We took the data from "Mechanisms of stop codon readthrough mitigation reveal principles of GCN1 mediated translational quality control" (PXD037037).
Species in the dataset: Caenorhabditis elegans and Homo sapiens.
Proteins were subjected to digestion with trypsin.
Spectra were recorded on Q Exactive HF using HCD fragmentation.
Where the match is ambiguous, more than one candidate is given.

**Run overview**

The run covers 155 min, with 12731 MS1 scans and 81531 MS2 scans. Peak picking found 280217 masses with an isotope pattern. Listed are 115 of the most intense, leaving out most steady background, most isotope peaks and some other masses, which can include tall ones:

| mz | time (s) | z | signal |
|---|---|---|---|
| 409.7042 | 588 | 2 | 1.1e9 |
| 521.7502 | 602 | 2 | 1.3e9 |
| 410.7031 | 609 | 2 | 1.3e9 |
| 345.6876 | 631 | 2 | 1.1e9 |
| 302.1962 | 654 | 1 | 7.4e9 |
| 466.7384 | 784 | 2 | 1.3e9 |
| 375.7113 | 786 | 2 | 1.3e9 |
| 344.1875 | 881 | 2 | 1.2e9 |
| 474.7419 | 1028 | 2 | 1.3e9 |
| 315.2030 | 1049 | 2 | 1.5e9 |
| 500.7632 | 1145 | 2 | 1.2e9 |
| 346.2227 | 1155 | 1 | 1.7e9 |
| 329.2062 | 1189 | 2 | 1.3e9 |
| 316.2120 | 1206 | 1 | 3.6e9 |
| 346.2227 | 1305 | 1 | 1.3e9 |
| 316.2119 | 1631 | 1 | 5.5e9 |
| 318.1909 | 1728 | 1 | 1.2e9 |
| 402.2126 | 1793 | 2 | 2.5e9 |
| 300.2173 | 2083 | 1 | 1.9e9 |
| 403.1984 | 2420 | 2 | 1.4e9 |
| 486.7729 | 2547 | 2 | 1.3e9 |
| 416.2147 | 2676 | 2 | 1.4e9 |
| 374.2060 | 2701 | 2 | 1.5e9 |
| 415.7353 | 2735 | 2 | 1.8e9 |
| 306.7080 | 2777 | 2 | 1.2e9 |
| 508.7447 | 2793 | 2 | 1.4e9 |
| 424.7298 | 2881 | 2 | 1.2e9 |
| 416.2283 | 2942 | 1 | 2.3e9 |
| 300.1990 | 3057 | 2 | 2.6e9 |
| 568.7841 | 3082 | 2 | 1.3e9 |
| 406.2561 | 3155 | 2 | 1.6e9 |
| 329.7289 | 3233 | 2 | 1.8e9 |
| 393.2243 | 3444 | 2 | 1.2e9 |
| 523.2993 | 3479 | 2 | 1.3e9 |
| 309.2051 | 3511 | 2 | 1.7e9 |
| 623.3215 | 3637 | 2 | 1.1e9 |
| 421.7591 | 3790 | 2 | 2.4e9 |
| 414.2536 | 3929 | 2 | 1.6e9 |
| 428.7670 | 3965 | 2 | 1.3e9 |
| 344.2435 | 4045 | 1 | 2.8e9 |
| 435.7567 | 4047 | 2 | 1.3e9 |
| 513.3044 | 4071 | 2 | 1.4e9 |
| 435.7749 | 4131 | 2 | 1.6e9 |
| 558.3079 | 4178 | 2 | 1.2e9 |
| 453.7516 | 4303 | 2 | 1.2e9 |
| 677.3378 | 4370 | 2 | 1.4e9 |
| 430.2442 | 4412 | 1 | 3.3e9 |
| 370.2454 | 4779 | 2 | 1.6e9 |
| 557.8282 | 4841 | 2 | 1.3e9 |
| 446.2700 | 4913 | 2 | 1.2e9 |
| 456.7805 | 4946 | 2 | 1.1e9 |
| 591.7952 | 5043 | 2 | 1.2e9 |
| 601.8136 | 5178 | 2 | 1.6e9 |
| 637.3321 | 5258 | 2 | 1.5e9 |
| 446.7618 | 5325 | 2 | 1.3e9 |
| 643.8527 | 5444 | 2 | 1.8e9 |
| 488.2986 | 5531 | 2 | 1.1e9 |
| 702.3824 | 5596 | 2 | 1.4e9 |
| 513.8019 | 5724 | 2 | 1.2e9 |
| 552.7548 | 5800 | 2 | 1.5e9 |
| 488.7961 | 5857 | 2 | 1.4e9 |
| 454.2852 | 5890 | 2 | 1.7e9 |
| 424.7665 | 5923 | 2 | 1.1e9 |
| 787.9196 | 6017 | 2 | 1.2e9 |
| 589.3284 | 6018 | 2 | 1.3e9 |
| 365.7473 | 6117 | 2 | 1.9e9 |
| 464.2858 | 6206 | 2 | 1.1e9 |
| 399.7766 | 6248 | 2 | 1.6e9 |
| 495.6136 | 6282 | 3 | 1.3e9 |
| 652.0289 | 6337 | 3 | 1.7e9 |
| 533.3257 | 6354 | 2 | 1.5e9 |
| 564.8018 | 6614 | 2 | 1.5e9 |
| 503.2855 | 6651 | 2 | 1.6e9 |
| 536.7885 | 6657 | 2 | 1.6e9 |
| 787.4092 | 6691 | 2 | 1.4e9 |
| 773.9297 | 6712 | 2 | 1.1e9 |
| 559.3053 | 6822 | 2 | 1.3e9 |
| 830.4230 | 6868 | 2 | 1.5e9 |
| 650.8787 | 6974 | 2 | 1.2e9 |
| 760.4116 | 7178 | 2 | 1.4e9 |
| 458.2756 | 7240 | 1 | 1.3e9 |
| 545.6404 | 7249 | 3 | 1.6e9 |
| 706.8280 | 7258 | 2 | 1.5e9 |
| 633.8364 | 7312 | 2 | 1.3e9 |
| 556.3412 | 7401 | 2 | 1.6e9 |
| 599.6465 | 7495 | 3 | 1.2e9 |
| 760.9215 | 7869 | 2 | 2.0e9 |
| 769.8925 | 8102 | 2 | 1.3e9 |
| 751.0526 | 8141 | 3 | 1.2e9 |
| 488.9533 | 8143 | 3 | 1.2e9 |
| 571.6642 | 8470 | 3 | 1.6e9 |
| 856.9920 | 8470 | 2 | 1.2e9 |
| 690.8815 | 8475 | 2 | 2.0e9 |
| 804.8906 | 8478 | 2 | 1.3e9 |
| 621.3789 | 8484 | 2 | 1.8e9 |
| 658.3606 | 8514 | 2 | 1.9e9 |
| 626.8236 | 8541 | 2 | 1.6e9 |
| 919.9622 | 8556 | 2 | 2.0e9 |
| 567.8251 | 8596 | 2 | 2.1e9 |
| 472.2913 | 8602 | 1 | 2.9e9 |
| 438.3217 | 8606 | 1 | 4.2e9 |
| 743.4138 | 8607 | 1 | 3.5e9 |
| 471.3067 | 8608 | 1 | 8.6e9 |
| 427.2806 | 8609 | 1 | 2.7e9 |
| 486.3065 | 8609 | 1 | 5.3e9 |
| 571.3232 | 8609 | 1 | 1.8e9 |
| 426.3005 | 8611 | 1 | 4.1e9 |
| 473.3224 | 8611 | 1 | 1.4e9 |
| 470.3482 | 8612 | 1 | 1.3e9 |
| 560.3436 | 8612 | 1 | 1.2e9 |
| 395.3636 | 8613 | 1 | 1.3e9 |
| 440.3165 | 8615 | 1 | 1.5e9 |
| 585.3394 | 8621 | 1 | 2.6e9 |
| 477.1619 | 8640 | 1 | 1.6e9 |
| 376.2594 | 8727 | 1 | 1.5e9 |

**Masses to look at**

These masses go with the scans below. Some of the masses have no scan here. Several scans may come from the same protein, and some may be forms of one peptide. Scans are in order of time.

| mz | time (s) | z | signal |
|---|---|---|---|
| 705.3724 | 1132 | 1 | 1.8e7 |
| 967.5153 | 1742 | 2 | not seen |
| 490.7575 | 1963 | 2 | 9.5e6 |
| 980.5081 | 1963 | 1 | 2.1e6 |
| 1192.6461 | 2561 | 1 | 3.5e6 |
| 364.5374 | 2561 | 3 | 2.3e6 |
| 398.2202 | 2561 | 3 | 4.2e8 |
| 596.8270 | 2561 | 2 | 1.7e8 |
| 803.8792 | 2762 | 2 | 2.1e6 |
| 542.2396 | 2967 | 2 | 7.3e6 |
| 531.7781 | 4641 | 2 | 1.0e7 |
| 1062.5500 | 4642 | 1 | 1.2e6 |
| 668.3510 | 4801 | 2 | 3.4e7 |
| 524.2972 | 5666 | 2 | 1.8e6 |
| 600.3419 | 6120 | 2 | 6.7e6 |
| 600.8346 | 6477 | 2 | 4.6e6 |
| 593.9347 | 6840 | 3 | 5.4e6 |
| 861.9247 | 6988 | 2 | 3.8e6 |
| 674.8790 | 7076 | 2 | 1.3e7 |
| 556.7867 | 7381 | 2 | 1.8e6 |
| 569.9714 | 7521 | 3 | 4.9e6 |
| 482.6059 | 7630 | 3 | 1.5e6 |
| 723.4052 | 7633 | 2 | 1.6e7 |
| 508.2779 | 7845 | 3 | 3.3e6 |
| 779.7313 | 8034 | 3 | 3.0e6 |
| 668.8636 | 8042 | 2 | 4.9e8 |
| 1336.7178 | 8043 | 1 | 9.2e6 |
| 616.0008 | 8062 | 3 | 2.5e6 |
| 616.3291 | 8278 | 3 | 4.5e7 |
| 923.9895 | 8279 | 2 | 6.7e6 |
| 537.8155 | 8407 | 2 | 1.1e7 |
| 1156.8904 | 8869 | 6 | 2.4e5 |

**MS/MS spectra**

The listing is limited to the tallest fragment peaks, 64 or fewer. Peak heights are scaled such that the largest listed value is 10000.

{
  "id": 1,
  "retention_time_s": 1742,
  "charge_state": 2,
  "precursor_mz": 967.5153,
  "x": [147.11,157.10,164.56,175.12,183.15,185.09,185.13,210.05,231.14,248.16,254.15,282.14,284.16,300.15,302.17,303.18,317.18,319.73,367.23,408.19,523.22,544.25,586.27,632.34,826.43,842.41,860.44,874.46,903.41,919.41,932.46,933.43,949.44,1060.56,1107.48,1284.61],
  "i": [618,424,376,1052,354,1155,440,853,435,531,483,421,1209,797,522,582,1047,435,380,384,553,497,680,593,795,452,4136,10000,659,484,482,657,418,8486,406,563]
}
Candidate peptides: not identified

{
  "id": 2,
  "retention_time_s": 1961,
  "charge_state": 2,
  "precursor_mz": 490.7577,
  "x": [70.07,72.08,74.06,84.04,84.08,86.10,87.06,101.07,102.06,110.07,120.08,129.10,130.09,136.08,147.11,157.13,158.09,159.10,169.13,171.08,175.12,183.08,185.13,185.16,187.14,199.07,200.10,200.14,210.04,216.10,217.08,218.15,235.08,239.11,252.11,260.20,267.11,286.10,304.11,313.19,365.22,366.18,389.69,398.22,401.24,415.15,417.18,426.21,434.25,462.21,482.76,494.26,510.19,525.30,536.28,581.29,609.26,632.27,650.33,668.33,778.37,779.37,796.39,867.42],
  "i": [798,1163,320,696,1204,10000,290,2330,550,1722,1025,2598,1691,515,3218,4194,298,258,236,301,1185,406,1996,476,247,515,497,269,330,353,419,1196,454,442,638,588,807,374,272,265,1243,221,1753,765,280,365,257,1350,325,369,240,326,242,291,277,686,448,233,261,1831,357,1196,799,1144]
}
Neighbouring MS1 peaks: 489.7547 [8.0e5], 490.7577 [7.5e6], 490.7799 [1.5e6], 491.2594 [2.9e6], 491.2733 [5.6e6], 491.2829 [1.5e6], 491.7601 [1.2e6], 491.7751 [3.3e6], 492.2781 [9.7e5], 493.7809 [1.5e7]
Candidate peptides: {"LAQSSEFAK": 0.99}
Source protein: HEAT repeat-containing protein 1 homolog (toe-1, Q23495)
Fragment matches: 86.10 immonium L/I; 157.13 a2; 147.11 y1; 129.10 y1-18; 101.07 immonium Q; 185.13 b2; 668.33 y6; 389.69 y7-18^2; 130.09 y1-17; 365.22 y3; 84.08 immonium K-17; 218.15 y2; 779.37 y7-17; 867.42 y8; 120.08 immonium F; 796.39 y7; 84.04 immonium E-18; 581.29 y5; 102.06 immonium E; 199.07 internal SE-18; 200.10 internal AQ; 217.08 internal SE; 286.10 internal SSE-18; 778.37 y7-18; 216.10 internal QS; 494.26 y4; 304.11 internal SSE; 200.14 y2-18; 313.19 b3

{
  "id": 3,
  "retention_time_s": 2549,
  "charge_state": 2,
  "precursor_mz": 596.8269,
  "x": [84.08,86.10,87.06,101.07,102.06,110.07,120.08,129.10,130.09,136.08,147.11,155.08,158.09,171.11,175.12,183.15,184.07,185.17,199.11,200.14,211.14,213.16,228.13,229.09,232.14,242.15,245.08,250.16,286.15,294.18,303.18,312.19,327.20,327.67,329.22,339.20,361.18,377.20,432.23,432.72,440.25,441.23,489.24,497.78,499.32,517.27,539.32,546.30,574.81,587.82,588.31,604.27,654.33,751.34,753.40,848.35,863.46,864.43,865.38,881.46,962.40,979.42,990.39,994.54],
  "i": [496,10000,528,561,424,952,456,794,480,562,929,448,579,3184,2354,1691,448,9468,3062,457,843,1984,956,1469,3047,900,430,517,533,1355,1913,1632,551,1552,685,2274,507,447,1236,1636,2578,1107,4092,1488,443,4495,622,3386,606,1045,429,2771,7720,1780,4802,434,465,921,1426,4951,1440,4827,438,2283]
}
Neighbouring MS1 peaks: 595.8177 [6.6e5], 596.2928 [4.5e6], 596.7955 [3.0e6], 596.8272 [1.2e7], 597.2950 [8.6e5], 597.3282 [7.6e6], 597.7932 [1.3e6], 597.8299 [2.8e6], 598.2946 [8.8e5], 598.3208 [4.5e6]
Candidate peptides: {"TPIQVHGVEGR": 0.99}
Source protein: Oligomycin sensitivity conferral protein (atp-3, Q7JNG1)
Fragment matches: 86.10 immonium L/I; 654.33 y6; 881.46 y8; 753.40 y7; 517.27 y5; 546.30 y10^2; 171.11 a2; 199.11 b2; 232.14 y2; 440.25 b4; 175.12 y1; 994.54 y9; 339.20 internal PIQ; 183.15 internal PI-28; 432.72 y8-17^2; 312.19 b3; 327.67 y6^2; 497.78 y9^2; 294.18 b3-18; 432.23 y8-18^2; 441.23 y8^2; 587.82 precursor-18^2; 228.13 internal QV; 110.07 immonium H; 864.43 y8-17; 242.15 internal IQ; 211.14 internal PI; 539.32 b5; 158.09 y1-17; 101.07 immonium Q; 361.18 y3; 863.46 y8-18; 200.14 internal QV-28; 377.20 y7^2; 588.31 precursor-17^2; 102.06 immonium E

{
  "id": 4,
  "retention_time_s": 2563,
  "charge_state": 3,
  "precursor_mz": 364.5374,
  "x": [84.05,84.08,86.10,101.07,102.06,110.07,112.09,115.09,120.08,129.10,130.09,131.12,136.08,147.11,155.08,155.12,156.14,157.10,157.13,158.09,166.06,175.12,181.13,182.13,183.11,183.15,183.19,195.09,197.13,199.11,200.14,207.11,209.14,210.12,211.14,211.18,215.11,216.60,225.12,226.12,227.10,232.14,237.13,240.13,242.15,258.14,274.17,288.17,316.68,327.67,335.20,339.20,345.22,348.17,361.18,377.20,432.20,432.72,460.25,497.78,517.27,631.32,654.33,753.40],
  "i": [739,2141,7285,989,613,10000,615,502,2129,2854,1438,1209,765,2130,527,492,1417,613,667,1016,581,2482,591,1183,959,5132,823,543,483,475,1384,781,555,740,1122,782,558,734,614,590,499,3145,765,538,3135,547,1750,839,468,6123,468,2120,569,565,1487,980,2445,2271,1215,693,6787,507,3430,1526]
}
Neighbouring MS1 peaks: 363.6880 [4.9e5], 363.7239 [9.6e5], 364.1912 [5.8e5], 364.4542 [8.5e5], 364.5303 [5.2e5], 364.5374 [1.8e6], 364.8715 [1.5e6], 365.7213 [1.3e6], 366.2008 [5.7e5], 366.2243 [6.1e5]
Compared with scan 3, the neutral mass is about 101.05 Da lighter. The two peak together, so the shorter may have broken off the longer in the ion source. Recurring here: scan 3's y2, y3, y5, y6, y6^2, y7, y7^2 and y9^2. Shifted by that mass: that scan's b3 to 211.14 (b2 here), b4 to 339.20 (b3 here).
Candidate peptides: {"PIQVHGVEGR": 0.99}
Source protein: Oligomycin sensitivity conferral protein (atp-3, Q7JNG1)
Fragment matches: 110.07 immonium H; 86.10 immonium L/I; 517.27 y5; 327.67 y6^2; 183.15 a2; 654.33 y6; 232.14 y2; 242.15 internal IQ; 129.10 internal GV-28; 175.12 y1; 432.72 y8-17^2; 339.20 b3; 753.40 y7; 361.18 y3; 460.25 y4; 211.14 b2; 158.09 y1-17; 101.07 immonium Q; 377.20 y7^2; 288.17 b5^2; 237.13 internal VH; 84.05 immonium E-18; 497.78 y9^2; 112.09 immonium R-17; 157.10 internal GV; 102.06 immonium E; 215.11 y2-17; 209.14 internal VH-28; 195.09 internal HG; 316.68 b6^2

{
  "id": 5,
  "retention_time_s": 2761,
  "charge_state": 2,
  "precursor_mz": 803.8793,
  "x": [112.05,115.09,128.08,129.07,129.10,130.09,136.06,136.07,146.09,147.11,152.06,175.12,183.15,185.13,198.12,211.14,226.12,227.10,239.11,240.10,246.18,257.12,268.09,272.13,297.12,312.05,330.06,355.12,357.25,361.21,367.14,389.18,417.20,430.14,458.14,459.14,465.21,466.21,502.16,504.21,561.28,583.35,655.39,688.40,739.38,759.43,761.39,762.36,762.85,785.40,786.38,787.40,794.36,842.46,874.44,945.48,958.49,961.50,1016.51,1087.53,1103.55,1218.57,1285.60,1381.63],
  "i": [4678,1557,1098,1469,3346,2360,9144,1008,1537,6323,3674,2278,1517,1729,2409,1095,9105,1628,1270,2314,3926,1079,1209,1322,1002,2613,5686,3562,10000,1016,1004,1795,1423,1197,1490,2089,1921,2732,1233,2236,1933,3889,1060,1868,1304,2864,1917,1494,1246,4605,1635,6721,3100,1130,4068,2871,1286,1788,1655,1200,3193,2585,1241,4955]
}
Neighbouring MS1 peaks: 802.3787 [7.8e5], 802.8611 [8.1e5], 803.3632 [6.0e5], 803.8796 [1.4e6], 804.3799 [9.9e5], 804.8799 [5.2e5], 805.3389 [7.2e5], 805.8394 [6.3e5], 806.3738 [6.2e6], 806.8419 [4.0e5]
Candidate peptides: {"PQYDSAASPGSSVAGGR": 0.99}
Source protein: HEAT repeat-containing protein 1 homolog (toe-1, Q23495)
Fragment matches: 226.12 b2; 787.40 y9; 1381.63 y15; 874.44 y10; 1103.55 y13; 945.48 y11; 1218.57 y14; 198.12 a2; 175.12 y1; 504.21 b4; 389.18 b3; 1016.51 y12; 136.07 immonium Y

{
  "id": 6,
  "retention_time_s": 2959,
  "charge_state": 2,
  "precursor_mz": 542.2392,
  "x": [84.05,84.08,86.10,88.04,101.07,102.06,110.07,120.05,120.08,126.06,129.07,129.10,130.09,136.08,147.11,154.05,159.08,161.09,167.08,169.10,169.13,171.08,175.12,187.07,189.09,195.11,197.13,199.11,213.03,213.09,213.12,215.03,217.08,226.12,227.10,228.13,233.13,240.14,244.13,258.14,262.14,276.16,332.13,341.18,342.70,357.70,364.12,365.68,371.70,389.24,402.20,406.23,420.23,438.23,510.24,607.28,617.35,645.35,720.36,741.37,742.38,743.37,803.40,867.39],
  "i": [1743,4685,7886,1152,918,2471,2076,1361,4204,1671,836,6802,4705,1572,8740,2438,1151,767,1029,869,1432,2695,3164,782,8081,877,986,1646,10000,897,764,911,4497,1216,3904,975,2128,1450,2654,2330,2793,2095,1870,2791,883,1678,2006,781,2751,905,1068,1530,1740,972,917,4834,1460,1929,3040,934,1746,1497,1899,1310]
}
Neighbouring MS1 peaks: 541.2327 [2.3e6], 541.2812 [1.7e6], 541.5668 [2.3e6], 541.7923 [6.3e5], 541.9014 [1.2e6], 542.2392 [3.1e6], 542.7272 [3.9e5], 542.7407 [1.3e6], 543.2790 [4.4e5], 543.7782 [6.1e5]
Candidate peptides: {"ESM[+15.9949]PSLM[+15.9949]EK": 0.30}
Source protein: GTP-binding protein Rit2 (RIT2, Q99578, Homo sapiens), if the peptide is right
Fragment matches: 147.11 y1; 189.09 a2; 86.10 immonium L/I; 129.10 y1-18; 130.09 y1-17; 84.08 immonium K-17; 217.08 b2; 720.36 y6; 102.06 a1; 258.14 y2-18; 276.16 y2; 364.12 b3; 803.40 y7-64; 332.13 internal SM[+15.9949]P; 84.05 immonium E-18; 867.39 y7; 510.24 precursor-64^2

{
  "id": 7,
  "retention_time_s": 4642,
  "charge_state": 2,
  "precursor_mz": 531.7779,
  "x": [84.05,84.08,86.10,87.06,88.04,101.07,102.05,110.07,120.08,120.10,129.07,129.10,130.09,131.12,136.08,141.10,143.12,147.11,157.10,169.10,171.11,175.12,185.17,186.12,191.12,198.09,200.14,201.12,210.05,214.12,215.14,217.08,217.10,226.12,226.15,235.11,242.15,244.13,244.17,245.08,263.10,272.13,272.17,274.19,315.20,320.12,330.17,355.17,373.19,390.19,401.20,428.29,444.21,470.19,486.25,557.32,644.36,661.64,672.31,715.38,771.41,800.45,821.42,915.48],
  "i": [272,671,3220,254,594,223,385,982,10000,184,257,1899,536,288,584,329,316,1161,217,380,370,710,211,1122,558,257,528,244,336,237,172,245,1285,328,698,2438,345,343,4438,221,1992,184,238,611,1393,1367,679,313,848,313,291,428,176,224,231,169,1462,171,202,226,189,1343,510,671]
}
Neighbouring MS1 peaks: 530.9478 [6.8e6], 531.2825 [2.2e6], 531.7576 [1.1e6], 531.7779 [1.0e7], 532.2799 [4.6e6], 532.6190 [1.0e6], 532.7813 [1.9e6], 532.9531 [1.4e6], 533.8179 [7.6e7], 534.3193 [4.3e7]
Candidate peptides: {"FDGVSEIAPK": 0.99}
Source protein: HEAT repeat-containing protein 1 homolog (toe-1, Q23495)
Fragment matches: 120.08 immonium F; 244.17 y2; 86.10 immonium L/I; 235.11 a2; 263.10 b2; 129.10 y1-18; 644.36 y6; 315.20 y3; 320.12 b3; 800.45 y8; 147.11 y1; 226.15 y2-18; 330.17 internal SEI; 84.08 immonium K-17; 915.48 y9; 88.04 immonium D; 130.09 y1-17; 428.29 y4; 102.05 immonium E; 169.10 internal AP; 244.13 internal GVS; 141.10 internal AP-28; 226.12 internal GVS-18; 401.20 internal SEIA; 84.05 immonium E-18; 157.10 internal GV; 272.13 internal DGV

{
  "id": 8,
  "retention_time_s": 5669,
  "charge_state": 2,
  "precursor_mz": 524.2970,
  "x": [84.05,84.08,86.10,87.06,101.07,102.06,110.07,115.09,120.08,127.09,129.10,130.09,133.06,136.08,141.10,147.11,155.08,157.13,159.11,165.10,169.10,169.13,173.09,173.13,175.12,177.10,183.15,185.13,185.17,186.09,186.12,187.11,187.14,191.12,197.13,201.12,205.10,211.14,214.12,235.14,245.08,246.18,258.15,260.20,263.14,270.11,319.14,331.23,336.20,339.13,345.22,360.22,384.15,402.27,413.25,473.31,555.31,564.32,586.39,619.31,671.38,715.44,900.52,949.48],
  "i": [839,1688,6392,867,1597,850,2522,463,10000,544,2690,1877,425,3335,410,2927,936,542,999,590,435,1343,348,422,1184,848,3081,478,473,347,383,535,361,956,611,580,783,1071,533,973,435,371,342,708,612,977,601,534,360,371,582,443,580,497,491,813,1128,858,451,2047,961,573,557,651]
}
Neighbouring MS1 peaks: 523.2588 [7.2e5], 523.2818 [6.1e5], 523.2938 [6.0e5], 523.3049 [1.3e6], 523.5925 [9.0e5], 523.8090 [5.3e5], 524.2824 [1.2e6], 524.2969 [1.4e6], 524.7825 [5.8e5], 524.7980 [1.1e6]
Candidate peptides: {"FGQEIAAALK": 0.99}
Source protein: Carboxypeptidase (CELE_Y16B4A.2, K8ESM2)
Fragment matches: 120.08 immonium F; 86.10 immonium L/I; 147.11 y1; 129.10 y1-18; 130.09 y1-17; 84.08 immonium K-17; 101.07 immonium Q; 102.06 immonium E; 177.10 a2; 84.05 immonium E-18; 473.31 y5; 205.10 b2; 260.20 y2; 715.44 y7; 900.52 y9; 331.23 y3; 214.12 internal AAA; 402.27 y4; 413.25 y8-18^2; 586.39 y6

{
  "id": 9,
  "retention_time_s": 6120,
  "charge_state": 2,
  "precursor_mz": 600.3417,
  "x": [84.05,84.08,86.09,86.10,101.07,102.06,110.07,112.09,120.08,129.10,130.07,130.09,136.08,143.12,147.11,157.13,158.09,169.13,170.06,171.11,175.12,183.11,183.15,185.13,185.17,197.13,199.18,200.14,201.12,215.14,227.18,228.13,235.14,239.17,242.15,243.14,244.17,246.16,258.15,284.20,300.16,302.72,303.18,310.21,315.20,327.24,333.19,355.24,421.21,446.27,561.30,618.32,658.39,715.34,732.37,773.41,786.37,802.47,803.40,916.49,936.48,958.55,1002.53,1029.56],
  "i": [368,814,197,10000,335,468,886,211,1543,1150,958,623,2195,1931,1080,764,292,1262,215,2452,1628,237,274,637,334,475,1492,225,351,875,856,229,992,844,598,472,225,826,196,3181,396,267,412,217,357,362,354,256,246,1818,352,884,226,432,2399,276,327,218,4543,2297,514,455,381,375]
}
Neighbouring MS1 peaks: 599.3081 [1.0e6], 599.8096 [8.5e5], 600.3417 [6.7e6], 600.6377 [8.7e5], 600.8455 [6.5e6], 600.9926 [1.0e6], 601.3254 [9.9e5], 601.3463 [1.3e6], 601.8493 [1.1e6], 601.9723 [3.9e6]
Candidate peptides: {"GLLLANGDLSAR": 0.99}
Source protein: Carboxypeptidase (CELE_Y16B4A.2, K8ESM2)
Fragment matches: 86.10 immonium L/I; 803.40 y8; 284.20 b3; 171.11 b2; 732.37 y7; 916.49 y9; 143.12 a2; 446.27 y4; 175.12 y1; 199.18 internal LL-28; 618.32 y6; 227.18 internal LL; 246.16 y2; 157.13 internal LA-28; 185.13 internal LA; 715.34 y7-17; 1029.56 y10; 333.19 y3; 561.30 y5; 201.12 internal LS; 786.37 y8-17; 158.09 y1-17; 183.11 internal LS-18; 112.09 immonium R-17

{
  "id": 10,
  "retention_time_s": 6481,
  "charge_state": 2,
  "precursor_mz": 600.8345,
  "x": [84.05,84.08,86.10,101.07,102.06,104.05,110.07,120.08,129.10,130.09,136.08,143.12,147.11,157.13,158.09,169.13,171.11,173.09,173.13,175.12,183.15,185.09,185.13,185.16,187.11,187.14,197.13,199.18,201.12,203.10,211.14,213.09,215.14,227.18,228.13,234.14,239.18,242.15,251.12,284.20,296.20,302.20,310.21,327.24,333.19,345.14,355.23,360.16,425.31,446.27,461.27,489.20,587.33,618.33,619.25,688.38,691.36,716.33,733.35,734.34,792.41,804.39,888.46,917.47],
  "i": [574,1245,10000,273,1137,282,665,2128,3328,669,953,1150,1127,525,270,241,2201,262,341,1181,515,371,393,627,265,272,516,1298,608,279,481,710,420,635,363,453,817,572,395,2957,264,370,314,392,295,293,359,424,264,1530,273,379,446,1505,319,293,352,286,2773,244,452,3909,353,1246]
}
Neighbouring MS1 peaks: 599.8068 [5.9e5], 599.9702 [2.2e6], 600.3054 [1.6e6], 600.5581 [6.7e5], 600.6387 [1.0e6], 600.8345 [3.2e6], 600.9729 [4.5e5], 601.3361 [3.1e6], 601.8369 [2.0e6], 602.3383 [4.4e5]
Compared with scan 9, this peptide measures about 0.99 Da heavier. Recurring here: that scan's b2, b3, y1, y3, y4 and y6. Shifted by that mass: scan 9's y7 to 733.35, y8 to 804.39, y9 to 917.47.
Candidate peptides: {"GLLLAN[+0.9840]GDLSAR": 0.99}
Source protein: Carboxypeptidase (CELE_Y16B4A.2, K8ESM2)
Fragment matches: 86.10 immonium L/I; 804.39 y8; 284.20 b3; 733.35 y7; 171.11 b2; 446.27 y4; 618.33 y6; 199.18 internal LL-28; 917.47 y9; 175.12 y1; 143.12 a2; 227.18 internal LL; 201.12 internal LS; 157.13 internal LA-28; 185.13 internal LA; 173.13 internal LS-28; 333.19 y3; 716.33 y7-17; 158.09 y1-17

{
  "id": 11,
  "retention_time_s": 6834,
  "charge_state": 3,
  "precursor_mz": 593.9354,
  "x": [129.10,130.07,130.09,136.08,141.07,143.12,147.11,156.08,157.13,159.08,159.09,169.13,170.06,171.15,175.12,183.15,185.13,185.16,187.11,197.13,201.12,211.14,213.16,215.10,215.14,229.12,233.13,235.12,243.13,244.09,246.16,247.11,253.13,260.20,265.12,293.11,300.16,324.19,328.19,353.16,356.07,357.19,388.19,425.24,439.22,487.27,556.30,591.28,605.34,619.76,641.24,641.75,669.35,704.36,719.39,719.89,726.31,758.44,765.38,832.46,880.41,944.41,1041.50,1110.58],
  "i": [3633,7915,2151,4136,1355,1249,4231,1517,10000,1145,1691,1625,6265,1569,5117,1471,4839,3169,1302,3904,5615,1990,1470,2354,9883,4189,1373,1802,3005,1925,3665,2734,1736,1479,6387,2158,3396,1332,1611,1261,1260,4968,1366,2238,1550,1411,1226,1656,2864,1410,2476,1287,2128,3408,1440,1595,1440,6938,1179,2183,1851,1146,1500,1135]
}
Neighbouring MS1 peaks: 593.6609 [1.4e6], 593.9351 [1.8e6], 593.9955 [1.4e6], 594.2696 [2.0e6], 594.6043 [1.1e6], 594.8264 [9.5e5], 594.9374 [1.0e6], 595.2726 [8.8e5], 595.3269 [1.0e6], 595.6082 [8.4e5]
Candidate peptides: {"EYLADLMDC[+57.0215]PHIM[+15.9949]R": 0.85}
Source protein: Tr-type G domain-containing protein (eftu-2, Q23463)
Fragment matches: 265.12 a2; 175.12 y1; 136.08 immonium Y; 293.11 b2; 669.35 y5; 880.41 y7-64; 388.19 b3-18; 765.38 y6-64; 944.41 y7

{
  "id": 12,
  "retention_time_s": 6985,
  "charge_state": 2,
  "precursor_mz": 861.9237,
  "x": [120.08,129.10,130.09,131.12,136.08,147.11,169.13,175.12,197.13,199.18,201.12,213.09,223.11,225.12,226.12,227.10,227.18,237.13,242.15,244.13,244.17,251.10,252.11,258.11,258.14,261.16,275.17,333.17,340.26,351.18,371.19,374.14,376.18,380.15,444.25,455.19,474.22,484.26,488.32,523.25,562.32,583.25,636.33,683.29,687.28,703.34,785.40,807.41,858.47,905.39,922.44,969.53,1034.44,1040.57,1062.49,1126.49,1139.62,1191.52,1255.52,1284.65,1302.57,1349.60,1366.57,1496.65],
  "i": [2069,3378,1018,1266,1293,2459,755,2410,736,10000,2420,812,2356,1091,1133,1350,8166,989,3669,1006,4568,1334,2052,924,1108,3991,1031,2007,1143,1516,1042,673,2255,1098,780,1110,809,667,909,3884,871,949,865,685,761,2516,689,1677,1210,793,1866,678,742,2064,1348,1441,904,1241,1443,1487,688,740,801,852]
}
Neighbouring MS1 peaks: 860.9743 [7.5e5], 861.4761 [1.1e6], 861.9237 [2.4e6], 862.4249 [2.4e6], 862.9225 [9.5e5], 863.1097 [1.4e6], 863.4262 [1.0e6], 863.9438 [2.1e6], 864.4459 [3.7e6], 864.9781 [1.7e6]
Candidate peptides: {"LILQEGM[+15.9949]DGNIFDNK": 0.99}
Source protein: HEAT repeat-containing protein 1 homolog (toe-1, Q23495)
Fragment matches: 199.18 a2; 227.18 b2; 261.16 y2; 523.25 y4; 242.15 internal LQ; 129.10 y1-18; 147.11 y1; 376.18 y3; 120.08 immonium F; 922.44 y8; 807.41 y7; 1255.52 y11; 1126.49 y10; 1062.49 y10-64; 1191.52 y11-64; 340.26 b3; 371.19 internal LQE; 130.09 y1-17; 244.13 y2-17; 258.11 internal QE; 636.33 y5; 1496.65 y13; 1366.57 y12-17; 905.39 y8-17; 683.29 y12-18^2

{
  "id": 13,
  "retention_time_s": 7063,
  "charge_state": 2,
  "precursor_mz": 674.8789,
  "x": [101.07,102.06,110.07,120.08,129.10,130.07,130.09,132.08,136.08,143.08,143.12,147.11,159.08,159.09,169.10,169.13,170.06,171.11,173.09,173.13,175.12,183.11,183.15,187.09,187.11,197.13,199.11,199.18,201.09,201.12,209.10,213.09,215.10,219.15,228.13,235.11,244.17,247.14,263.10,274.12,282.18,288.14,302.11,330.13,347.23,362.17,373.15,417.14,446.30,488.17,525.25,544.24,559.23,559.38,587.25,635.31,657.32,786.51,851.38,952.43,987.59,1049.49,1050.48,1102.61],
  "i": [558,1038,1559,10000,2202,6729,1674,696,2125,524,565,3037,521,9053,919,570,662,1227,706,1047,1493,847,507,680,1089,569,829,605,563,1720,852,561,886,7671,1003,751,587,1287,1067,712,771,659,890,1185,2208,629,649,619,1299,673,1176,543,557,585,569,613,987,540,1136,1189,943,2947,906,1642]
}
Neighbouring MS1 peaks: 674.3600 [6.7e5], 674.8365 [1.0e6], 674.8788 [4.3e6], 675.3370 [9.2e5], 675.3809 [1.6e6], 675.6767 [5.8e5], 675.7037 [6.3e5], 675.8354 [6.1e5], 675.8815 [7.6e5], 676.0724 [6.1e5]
Candidate peptides: {"VFDSNLNLVTVK": 0.99}
Source protein: Carboxypeptidase (CELE_Y16B4A.2, K8ESM2)
Fragment matches: 120.08 immonium F; 219.15 a2; 147.11 y1; 347.23 y3; 129.10 y1-18; 130.09 y1-17; 1102.61 y10; 446.30 y4; 247.14 b2; 987.59 y9; 362.17 b3; 559.38 y5; 786.51 y7

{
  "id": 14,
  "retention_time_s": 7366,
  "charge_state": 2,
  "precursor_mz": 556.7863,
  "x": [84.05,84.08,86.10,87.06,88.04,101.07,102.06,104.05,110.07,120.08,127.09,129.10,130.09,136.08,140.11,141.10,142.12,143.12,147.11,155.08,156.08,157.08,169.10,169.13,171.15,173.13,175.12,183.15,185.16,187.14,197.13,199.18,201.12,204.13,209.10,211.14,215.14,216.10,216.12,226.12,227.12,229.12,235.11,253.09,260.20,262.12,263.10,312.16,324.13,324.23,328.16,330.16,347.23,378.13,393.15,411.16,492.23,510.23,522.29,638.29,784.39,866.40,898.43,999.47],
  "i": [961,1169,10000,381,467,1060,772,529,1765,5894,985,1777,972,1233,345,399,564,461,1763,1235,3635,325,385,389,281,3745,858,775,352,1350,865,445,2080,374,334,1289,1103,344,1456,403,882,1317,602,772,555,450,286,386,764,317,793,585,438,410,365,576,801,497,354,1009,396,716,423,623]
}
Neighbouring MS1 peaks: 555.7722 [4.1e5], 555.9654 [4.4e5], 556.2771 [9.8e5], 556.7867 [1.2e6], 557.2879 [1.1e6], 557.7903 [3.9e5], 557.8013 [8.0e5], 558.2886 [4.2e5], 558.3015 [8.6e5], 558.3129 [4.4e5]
Candidate peptides: {"ITNFDDFLK": 0.99}
Source protein: Ankyrin repeat-containing protein F37A4.4 (F37A4.4, P41882)
Fragment matches: 86.10 immonium L/I; 120.08 immonium F; 129.10 y1-18; 147.11 y1; 187.14 a2; 84.08 immonium K-17; 215.14 b2; 130.09 y1-17; 197.13 b2-18; 999.47 y8; 260.20 y2; 88.04 immonium D; 898.43 y7; 378.13 internal FDD; 784.39 y6; 312.16 b3-17; 87.06 immonium N; 522.29 y4

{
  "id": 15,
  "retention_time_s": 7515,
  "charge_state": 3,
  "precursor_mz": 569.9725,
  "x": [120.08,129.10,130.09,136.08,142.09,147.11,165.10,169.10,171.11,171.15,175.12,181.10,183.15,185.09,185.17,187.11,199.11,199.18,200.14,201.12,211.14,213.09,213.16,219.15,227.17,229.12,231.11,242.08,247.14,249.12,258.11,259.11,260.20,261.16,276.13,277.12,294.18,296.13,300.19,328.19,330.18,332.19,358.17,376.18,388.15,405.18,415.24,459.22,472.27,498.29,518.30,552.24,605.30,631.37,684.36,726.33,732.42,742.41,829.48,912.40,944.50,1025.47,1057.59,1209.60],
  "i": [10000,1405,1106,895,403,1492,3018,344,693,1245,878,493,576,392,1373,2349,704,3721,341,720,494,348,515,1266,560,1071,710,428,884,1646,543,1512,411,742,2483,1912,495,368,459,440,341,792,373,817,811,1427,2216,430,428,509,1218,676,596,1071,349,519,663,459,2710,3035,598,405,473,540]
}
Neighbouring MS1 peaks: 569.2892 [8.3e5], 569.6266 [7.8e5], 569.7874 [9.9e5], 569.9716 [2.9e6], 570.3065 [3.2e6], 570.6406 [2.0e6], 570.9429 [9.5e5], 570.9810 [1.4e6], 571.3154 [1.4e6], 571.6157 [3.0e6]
Candidate peptides: {"FQEFVLDPTLK[+58.0055]ANK": 0.75}
Source protein: Oligomycin sensitivity conferral protein (atp-3, Q7JNG1), if the peptide is right
Fragment matches: 120.08 immonium F; 829.48 y7; 276.13 b2; 415.24 y7^2; 277.12 internal EF; 249.12 internal EF-28; 259.11 b2-17; 147.11 y1; 405.18 b3; 129.10 y1-18; 185.17 internal VL-28; 219.15 internal FV-28; 518.30 y4; 130.09 y1-17; 229.12 internal LD; 631.37 y5; 247.14 internal FV; 376.18 internal EFV; 388.15 b3-17; 332.19 y3; 261.16 y2; 201.12 internal LD-28; 199.11 internal PT; 171.11 internal PT-28; 552.24 b4; 732.42 y6; 944.50 y8; 258.11 internal QE; 213.16 internal VL; 498.29 internal PTLK[+58.0055]; 181.10 internal PT-18; 1057.59 y9; 300.19 internal LK[+58.0055]; 328.19 internal VLD; 185.09 internal DP-28; 358.17 internal EFV-18; 213.09 internal DP

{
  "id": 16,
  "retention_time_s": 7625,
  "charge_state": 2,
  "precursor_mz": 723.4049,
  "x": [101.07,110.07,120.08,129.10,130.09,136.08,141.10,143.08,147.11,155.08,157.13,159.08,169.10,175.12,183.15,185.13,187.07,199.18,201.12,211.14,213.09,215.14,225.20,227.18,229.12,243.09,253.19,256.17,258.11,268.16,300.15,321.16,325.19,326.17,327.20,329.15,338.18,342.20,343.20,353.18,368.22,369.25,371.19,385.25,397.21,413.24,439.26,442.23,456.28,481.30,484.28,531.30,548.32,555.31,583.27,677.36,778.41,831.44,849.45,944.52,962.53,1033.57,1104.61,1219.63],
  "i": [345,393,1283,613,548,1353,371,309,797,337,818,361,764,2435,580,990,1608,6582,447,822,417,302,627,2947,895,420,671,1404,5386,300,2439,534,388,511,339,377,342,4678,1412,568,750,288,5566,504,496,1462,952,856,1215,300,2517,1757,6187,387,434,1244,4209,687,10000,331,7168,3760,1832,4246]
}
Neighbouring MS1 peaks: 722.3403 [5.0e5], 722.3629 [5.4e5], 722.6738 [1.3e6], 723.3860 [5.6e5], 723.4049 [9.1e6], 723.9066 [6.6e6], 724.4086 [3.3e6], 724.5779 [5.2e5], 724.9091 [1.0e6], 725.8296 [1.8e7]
Candidate peptides: {"LLDAAIATEPLYR": 0.99}
Source protein: Tr-type G domain-containing protein (eftu-2, Q23463)
Fragment matches: 849.45 y7; 962.53 y8; 199.18 a2; 548.32 y4; 371.19 internal LDAA; 258.11 internal DAA; 342.20 b3; 1219.63 y11; 778.41 y6; 1033.57 y9; 227.18 b2; 484.28 b5; 300.15 internal LDA; 175.12 y1; 1104.61 y10; 531.30 y4-17; 187.07 internal DA; 413.24 b4; 256.17 internal AAI; 136.08 immonium Y; 677.36 y5; 456.28 a5; 185.13 internal AI; 229.12 internal LD; 211.14 internal PL; 157.13 internal AI-28; 831.44 y7-18; 183.15 internal PL-28; 321.16 y2-17; 385.25 a4; 201.12 internal LD-28; 159.08 internal DA-28; 338.18 y2; 327.20 internal AAIA; 944.52 y8-18; 143.08 internal AA

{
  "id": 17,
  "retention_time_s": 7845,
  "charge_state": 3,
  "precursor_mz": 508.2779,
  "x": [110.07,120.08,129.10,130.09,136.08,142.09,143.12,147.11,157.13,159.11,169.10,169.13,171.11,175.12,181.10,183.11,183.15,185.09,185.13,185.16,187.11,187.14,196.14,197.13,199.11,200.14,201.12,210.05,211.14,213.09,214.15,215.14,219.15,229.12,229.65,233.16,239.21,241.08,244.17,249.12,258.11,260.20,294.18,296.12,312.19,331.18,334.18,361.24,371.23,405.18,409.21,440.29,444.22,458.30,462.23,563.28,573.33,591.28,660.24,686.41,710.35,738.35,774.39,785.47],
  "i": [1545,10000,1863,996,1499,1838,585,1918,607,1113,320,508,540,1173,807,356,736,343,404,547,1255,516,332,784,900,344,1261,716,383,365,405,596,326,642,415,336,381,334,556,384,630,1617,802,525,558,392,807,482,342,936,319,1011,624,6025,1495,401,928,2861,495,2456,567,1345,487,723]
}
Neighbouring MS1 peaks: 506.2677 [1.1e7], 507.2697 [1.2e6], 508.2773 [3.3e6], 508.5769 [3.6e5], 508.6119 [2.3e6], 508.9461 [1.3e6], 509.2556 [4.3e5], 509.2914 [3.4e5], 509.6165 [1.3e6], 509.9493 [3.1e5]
Candidate peptides: {"K[+58.0055]FQEFVLDPTLK": 0.75}
Source protein: Oligomycin sensitivity conferral protein (atp-3, Q7JNG1), if the peptide is right
Fragment matches: 120.08 immonium F; 458.30 y4; 591.28 b4; 686.41 y6; 147.11 y1; 129.10 y1-18; 260.20 y2; 462.23 b3; 738.35 b5; 201.12 internal LD-28; 159.11 a1; 440.29 y4-18; 130.09 y1-17; 405.18 internal FQE; 573.33 y5; 199.11 internal PT; 334.18 b2; 181.10 internal PT-18; 294.18 internal PTL-18; 197.13 internal TL-18; 785.47 y7; 229.12 internal LD; 258.11 internal QE; 444.22 b3-18; 215.14 internal TL; 710.35 a5; 312.19 internal PTL; 171.11 internal PT-28; 187.14 internal TL-28; 361.24 y3; 229.65 y4^2; 563.28 a4; 213.09 internal DP; 185.09 internal DP-28

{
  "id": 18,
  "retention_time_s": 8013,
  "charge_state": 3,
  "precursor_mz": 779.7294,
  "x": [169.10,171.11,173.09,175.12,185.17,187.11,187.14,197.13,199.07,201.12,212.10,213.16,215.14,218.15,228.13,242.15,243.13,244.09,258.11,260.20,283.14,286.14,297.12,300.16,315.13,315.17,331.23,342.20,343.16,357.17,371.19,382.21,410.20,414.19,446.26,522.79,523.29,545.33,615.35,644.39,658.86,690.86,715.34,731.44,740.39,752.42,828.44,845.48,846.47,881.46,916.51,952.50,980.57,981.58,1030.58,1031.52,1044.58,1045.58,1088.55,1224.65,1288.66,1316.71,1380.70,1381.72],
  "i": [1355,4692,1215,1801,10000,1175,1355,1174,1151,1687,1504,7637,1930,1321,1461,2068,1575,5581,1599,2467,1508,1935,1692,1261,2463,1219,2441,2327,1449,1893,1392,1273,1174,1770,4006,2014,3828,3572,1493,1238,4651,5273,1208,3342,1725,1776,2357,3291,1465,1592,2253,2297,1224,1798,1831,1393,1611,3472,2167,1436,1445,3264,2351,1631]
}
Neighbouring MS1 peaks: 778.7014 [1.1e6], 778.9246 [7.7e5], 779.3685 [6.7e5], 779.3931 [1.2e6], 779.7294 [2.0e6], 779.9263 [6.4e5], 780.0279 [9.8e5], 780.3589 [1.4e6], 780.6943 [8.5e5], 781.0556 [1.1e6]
Candidate peptides: {"ATQDALQEVPAM[+15.9949]LAEHGLQAAR via the M+1 peak": 0.85}
Source protein: Cytochrome OXidase assembly protein (cox-18, Q9N356)
Fragment matches: 690.86 y13^2; 658.86 y13-64^2; 1316.71 y13-64; 1380.70 y13; 952.50 y9; 175.12 y1; 752.42 y7; 740.39 y14^2; 881.46 y8; 283.14 b3-18; 615.35 y6; 173.09 b2

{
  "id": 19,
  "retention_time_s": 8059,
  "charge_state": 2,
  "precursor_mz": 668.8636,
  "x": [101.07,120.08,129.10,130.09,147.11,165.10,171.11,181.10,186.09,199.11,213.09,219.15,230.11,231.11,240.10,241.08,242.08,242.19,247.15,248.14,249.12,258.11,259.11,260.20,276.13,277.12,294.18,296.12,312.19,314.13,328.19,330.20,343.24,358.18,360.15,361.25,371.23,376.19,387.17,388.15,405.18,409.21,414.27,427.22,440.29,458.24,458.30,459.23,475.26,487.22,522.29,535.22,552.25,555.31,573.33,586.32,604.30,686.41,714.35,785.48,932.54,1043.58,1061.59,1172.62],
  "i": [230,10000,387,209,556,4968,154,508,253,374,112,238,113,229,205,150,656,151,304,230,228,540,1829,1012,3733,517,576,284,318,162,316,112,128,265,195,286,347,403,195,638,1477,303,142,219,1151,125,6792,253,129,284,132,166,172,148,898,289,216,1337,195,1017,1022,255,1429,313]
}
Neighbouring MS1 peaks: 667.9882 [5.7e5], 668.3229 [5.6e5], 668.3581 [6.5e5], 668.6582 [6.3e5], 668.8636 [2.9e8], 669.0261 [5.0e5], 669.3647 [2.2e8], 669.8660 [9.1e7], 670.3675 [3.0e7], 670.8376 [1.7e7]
Candidate peptides: {"FQEFVLDPTLK": 0.99}
Source protein: Oligomycin sensitivity conferral protein (atp-3, Q7JNG1)
Fragment matches: 120.08 immonium F; 458.30 y4; 276.13 b2; 259.11 b2-17; 405.18 b3; 1061.59 y9; 686.41 y6; 440.29 y4-18; 932.54 y8; 785.48 y7; 260.20 y2; 573.33 y5; 388.15 b3-17; 294.18 internal PTL-18; 147.11 y1; 258.11 internal QE; 181.10 internal PT-18; 376.19 internal EFV; 129.10 y1-18; 199.11 internal PT; 312.19 internal PTL; 328.19 internal VLD; 247.15 internal FV; 586.32 y10-18^2; 361.25 y3; 296.12 internal DPT-18; 358.18 internal EFV-18; 1043.58 y9-18; 219.15 internal FV-28; 248.14 a2; 101.07 immonium Q; 427.22 internal LDPT; 130.09 y1-17; 240.10 internal QE-18; 387.17 b3-18; 552.25 b4; 535.22 b4-17; 314.13 internal DPT; 171.11 internal PT-28; 242.19 y2-18; 555.31 y5-18; 522.29 y9-18^2; 475.26 internal FVLD; 343.24 y3-18; 230.11 internal QE-28; 213.09 internal DP

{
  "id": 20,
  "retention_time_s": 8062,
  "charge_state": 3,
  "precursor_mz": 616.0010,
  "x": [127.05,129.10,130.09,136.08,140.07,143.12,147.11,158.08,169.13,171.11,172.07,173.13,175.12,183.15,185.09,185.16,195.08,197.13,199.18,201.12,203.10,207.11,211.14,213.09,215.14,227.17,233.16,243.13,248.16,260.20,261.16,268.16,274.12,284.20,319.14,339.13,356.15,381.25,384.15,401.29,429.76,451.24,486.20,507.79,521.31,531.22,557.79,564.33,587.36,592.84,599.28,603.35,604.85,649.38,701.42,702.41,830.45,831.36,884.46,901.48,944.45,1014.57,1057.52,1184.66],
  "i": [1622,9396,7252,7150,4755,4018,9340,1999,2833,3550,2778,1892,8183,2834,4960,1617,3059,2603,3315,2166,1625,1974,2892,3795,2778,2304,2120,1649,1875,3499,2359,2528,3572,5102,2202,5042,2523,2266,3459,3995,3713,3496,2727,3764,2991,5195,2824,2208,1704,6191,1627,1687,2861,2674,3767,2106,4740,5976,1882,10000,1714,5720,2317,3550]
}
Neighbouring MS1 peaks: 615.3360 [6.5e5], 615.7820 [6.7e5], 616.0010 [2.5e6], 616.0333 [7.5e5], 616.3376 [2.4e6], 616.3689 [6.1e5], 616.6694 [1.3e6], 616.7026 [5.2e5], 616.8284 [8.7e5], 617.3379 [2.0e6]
Candidate peptides: {"ETGNFLGLLAENGRLNK": 0.99}
Source protein: Oligomycin sensitivity conferral protein (atp-3, Q7JNG1)
Fragment matches: 901.48 y8; 129.10 y1-18; 147.11 y1; 130.09 y1-17; 592.84 y11^2; 1014.57 y9; 531.22 b5-18; 284.20 internal LGL; 830.45 y7; 213.09 b2-18; 701.42 y6; 507.79 y9^2; 1184.66 y11; 451.24 y8^2; 384.15 b4-18; 649.38 y12^2; 261.16 y2; 564.33 y10^2; 319.14 internal GNF; 884.46 y8-17; 587.36 y5; 203.10 a2

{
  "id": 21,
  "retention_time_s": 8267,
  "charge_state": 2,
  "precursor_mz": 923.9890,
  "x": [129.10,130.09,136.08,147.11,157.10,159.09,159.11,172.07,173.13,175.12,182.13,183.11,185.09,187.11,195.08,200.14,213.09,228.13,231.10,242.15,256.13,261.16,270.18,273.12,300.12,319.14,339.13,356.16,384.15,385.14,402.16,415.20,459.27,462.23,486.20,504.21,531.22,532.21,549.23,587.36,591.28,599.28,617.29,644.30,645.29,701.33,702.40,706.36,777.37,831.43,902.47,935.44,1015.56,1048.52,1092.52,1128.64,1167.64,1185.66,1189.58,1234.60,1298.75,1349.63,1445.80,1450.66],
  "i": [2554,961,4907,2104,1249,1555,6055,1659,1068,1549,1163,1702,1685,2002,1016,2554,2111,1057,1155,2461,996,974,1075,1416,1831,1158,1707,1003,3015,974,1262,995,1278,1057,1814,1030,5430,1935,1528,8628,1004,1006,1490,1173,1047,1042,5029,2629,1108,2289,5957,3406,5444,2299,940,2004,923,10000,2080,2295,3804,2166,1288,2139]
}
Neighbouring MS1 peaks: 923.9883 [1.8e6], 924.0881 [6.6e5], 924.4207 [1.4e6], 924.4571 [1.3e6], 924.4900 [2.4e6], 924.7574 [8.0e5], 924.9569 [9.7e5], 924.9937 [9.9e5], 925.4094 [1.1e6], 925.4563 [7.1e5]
Relative to scan 20, this peptide measures about 0.98 Da heavier. Shared peaks include scan 20's y1, y2 and y5. Moved by the same mass: scan 20's y6 to 702.40, y7 to 831.43, y8 to 902.47, y9 to 1015.56, y11 to 1185.66.
Candidate peptides: {"ETGNFLGLLAEN[+0.9840]GRLNK": 0.99}
Source protein: Oligomycin sensitivity conferral protein (atp-3, Q7JNG1)
Fragment matches: 1185.66 y11; 587.36 y5; 902.47 y8; 1015.56 y9; 531.22 b5-18; 702.40 y6; 1298.75 y12; 384.15 b4-18; 129.10 y1-18; 200.14 internal LN-28; 831.43 y7; 213.09 b2-18; 147.11 y1; 1128.64 y10; 532.21 b5-17; 172.07 internal GN; 549.23 b5; 273.12 internal TGN; 1445.80 y13; 402.16 b4; 644.30 b6-18; 319.14 internal GNF; 231.10 b2; 228.13 internal LN; 645.29 b6-17; 701.33 b7-18; 385.14 b4-17; 261.16 y2; 130.09 y1-17; 1167.64 y11-18

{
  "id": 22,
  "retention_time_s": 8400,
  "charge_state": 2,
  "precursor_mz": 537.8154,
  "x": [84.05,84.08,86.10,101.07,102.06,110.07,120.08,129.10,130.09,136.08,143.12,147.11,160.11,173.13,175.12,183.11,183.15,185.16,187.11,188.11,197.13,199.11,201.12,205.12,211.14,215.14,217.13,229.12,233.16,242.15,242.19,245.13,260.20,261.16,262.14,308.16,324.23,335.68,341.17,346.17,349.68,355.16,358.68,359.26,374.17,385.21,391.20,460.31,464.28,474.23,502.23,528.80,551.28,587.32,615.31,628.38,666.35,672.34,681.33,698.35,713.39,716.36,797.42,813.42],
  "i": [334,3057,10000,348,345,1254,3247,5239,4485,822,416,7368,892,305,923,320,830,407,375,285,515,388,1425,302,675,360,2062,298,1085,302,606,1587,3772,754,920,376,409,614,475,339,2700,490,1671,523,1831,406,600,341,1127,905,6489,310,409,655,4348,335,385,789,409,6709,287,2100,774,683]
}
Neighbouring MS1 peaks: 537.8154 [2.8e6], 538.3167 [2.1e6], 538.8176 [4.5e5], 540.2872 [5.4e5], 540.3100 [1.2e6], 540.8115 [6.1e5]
Candidate peptides: {"MILQETVLK": 0.45}
Source protein: CBS domain-containing protein (aakg-4, H2L0K0), if the peptide is right
Fragment matches: 86.10 immonium L/I; 147.11 y1; 698.35 b6-18; 129.10 y1-18; 130.09 y1-17; 615.31 b5; 260.20 y2; 84.08 immonium K-17; 716.36 b6; 217.13 a2; 245.13 b2; 201.12 internal TV; 797.42 b7-18; 587.32 a5; 242.19 y2-18; 359.26 y3; 101.07 immonium Q; 102.06 immonium E; 460.31 y4; 84.05 immonium E-18; 183.11 internal TV-18; 528.80 precursor-18^2; 173.13 internal TV-28; 242.15 internal LQ

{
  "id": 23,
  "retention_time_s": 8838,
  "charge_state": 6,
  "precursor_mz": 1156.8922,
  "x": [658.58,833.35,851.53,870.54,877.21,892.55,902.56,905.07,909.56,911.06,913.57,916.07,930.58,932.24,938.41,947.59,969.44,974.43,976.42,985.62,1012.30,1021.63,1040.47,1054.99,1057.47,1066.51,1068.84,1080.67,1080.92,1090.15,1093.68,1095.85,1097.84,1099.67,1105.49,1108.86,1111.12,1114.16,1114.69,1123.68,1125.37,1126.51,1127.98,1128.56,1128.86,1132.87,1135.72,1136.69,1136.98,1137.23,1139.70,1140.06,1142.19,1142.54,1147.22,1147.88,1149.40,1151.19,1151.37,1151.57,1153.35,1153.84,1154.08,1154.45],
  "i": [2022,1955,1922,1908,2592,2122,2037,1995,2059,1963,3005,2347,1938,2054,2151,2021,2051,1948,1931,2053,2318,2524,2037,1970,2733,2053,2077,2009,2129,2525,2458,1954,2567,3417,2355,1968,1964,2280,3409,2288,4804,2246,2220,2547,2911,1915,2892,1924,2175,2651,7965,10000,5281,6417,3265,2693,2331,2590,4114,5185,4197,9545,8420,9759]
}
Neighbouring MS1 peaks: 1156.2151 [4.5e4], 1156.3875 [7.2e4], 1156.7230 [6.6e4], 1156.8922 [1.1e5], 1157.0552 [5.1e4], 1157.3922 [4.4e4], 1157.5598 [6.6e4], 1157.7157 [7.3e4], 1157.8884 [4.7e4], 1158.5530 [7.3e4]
Candidate peptides: not identified

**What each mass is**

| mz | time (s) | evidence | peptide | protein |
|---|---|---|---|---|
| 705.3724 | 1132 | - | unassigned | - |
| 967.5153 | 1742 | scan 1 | unassigned | - |
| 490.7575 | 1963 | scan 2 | LAQSSEFAK | toe-1 |
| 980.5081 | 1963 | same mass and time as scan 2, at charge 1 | LAQSSEFAK | toe-1 |
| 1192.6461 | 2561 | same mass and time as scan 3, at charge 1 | TPIQVHGVEGR | atp-3 |
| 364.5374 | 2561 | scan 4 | PIQVHGVEGR | atp-3 |
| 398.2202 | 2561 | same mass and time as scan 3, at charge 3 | TPIQVHGVEGR | atp-3 |
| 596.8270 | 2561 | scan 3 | TPIQVHGVEGR | atp-3 |
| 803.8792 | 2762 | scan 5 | PQYDSAASPGSSVAGGR | toe-1 |
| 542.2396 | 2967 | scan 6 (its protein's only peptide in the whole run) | ESM[+15.9949]PSLM[+15.9949]EK (only a guess) | RIT2, if the peptide is right (rests on one peptide) |
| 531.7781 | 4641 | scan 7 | FDGVSEIAPK | toe-1 |
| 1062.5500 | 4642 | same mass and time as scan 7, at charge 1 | FDGVSEIAPK | toe-1 |
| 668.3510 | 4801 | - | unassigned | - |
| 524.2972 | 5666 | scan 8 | FGQEIAAALK | Carboxypeptidase (K8ESM2) |
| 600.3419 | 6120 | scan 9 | GLLLANGDLSAR | Carboxypeptidase (K8ESM2) |
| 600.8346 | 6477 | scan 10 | GLLLAN[+0.9840]GDLSAR | Carboxypeptidase (K8ESM2) |
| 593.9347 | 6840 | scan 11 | EYLADLMDC[+57.0215]PHIM[+15.9949]R | eftu-2 |
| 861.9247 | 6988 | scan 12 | LILQEGM[+15.9949]DGNIFDNK | toe-1 |
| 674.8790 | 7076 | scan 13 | VFDSNLNLVTVK | Carboxypeptidase (K8ESM2) |
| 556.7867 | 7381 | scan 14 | ITNFDDFLK | F37A4.4 |
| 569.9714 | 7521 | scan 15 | FQEFVLDPTLK[+58.0055]ANK (uncertain) | atp-3, if the peptide is right |
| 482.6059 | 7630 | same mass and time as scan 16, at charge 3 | LLDAAIATEPLYR | eftu-2 |
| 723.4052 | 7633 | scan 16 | LLDAAIATEPLYR | eftu-2 |
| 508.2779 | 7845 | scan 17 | K[+58.0055]FQEFVLDPTLK (uncertain) | atp-3, if the peptide is right |
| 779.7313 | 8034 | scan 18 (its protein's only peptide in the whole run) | ATQDALQEVPAM[+15.9949]LAEHGLQAAR via the M+1 peak | cox-18 (rests on one peptide) |
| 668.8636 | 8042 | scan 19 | FQEFVLDPTLK | atp-3 |
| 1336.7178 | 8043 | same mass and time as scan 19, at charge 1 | FQEFVLDPTLK | atp-3 |
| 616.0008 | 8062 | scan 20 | ETGNFLGLLAENGRLNK | atp-3 |
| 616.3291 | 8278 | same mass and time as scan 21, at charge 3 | ETGNFLGLLAEN[+0.9840]GRLNK | atp-3 |
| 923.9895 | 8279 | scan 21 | ETGNFLGLLAEN[+0.9840]GRLNK | atp-3 |
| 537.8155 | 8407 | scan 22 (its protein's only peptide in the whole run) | MILQETVLK (only a guess) | aakg-4, if the peptide is right (rests on one peptide) |
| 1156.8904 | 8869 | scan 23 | unassigned | - |

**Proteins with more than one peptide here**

- Scans 2, 5, 7 and 12: 4 peptides of HEAT repeat-containing protein 1 homolog (toe-1, Q23495). These scans cover residues 397-411, 497-505, 597-606 and 1182-1198 of its 1650 residues.
- Scans 3, 4, 19, 20 and 21: 4 peptides of Oligomycin sensitivity conferral protein (atp-3, Q7JNG1). These scans cover residues 44-54, 89-99 and 119-135 of its 228 residues. Scans 15 and 17 may belong here too.
- Scans 8, 9, 10 and 13: 3 peptides of Carboxypeptidase (CELE_Y16B4A.2, K8ESM2). These scans cover residues 209-220, 408-417 and 956-967 of its 2161 residues.
- Scans 11 and 16: 2 peptides of Tr-type G domain-containing protein (eftu-2, Q23463). These scans cover residues 120-133 and 795-807 of its 974 residues.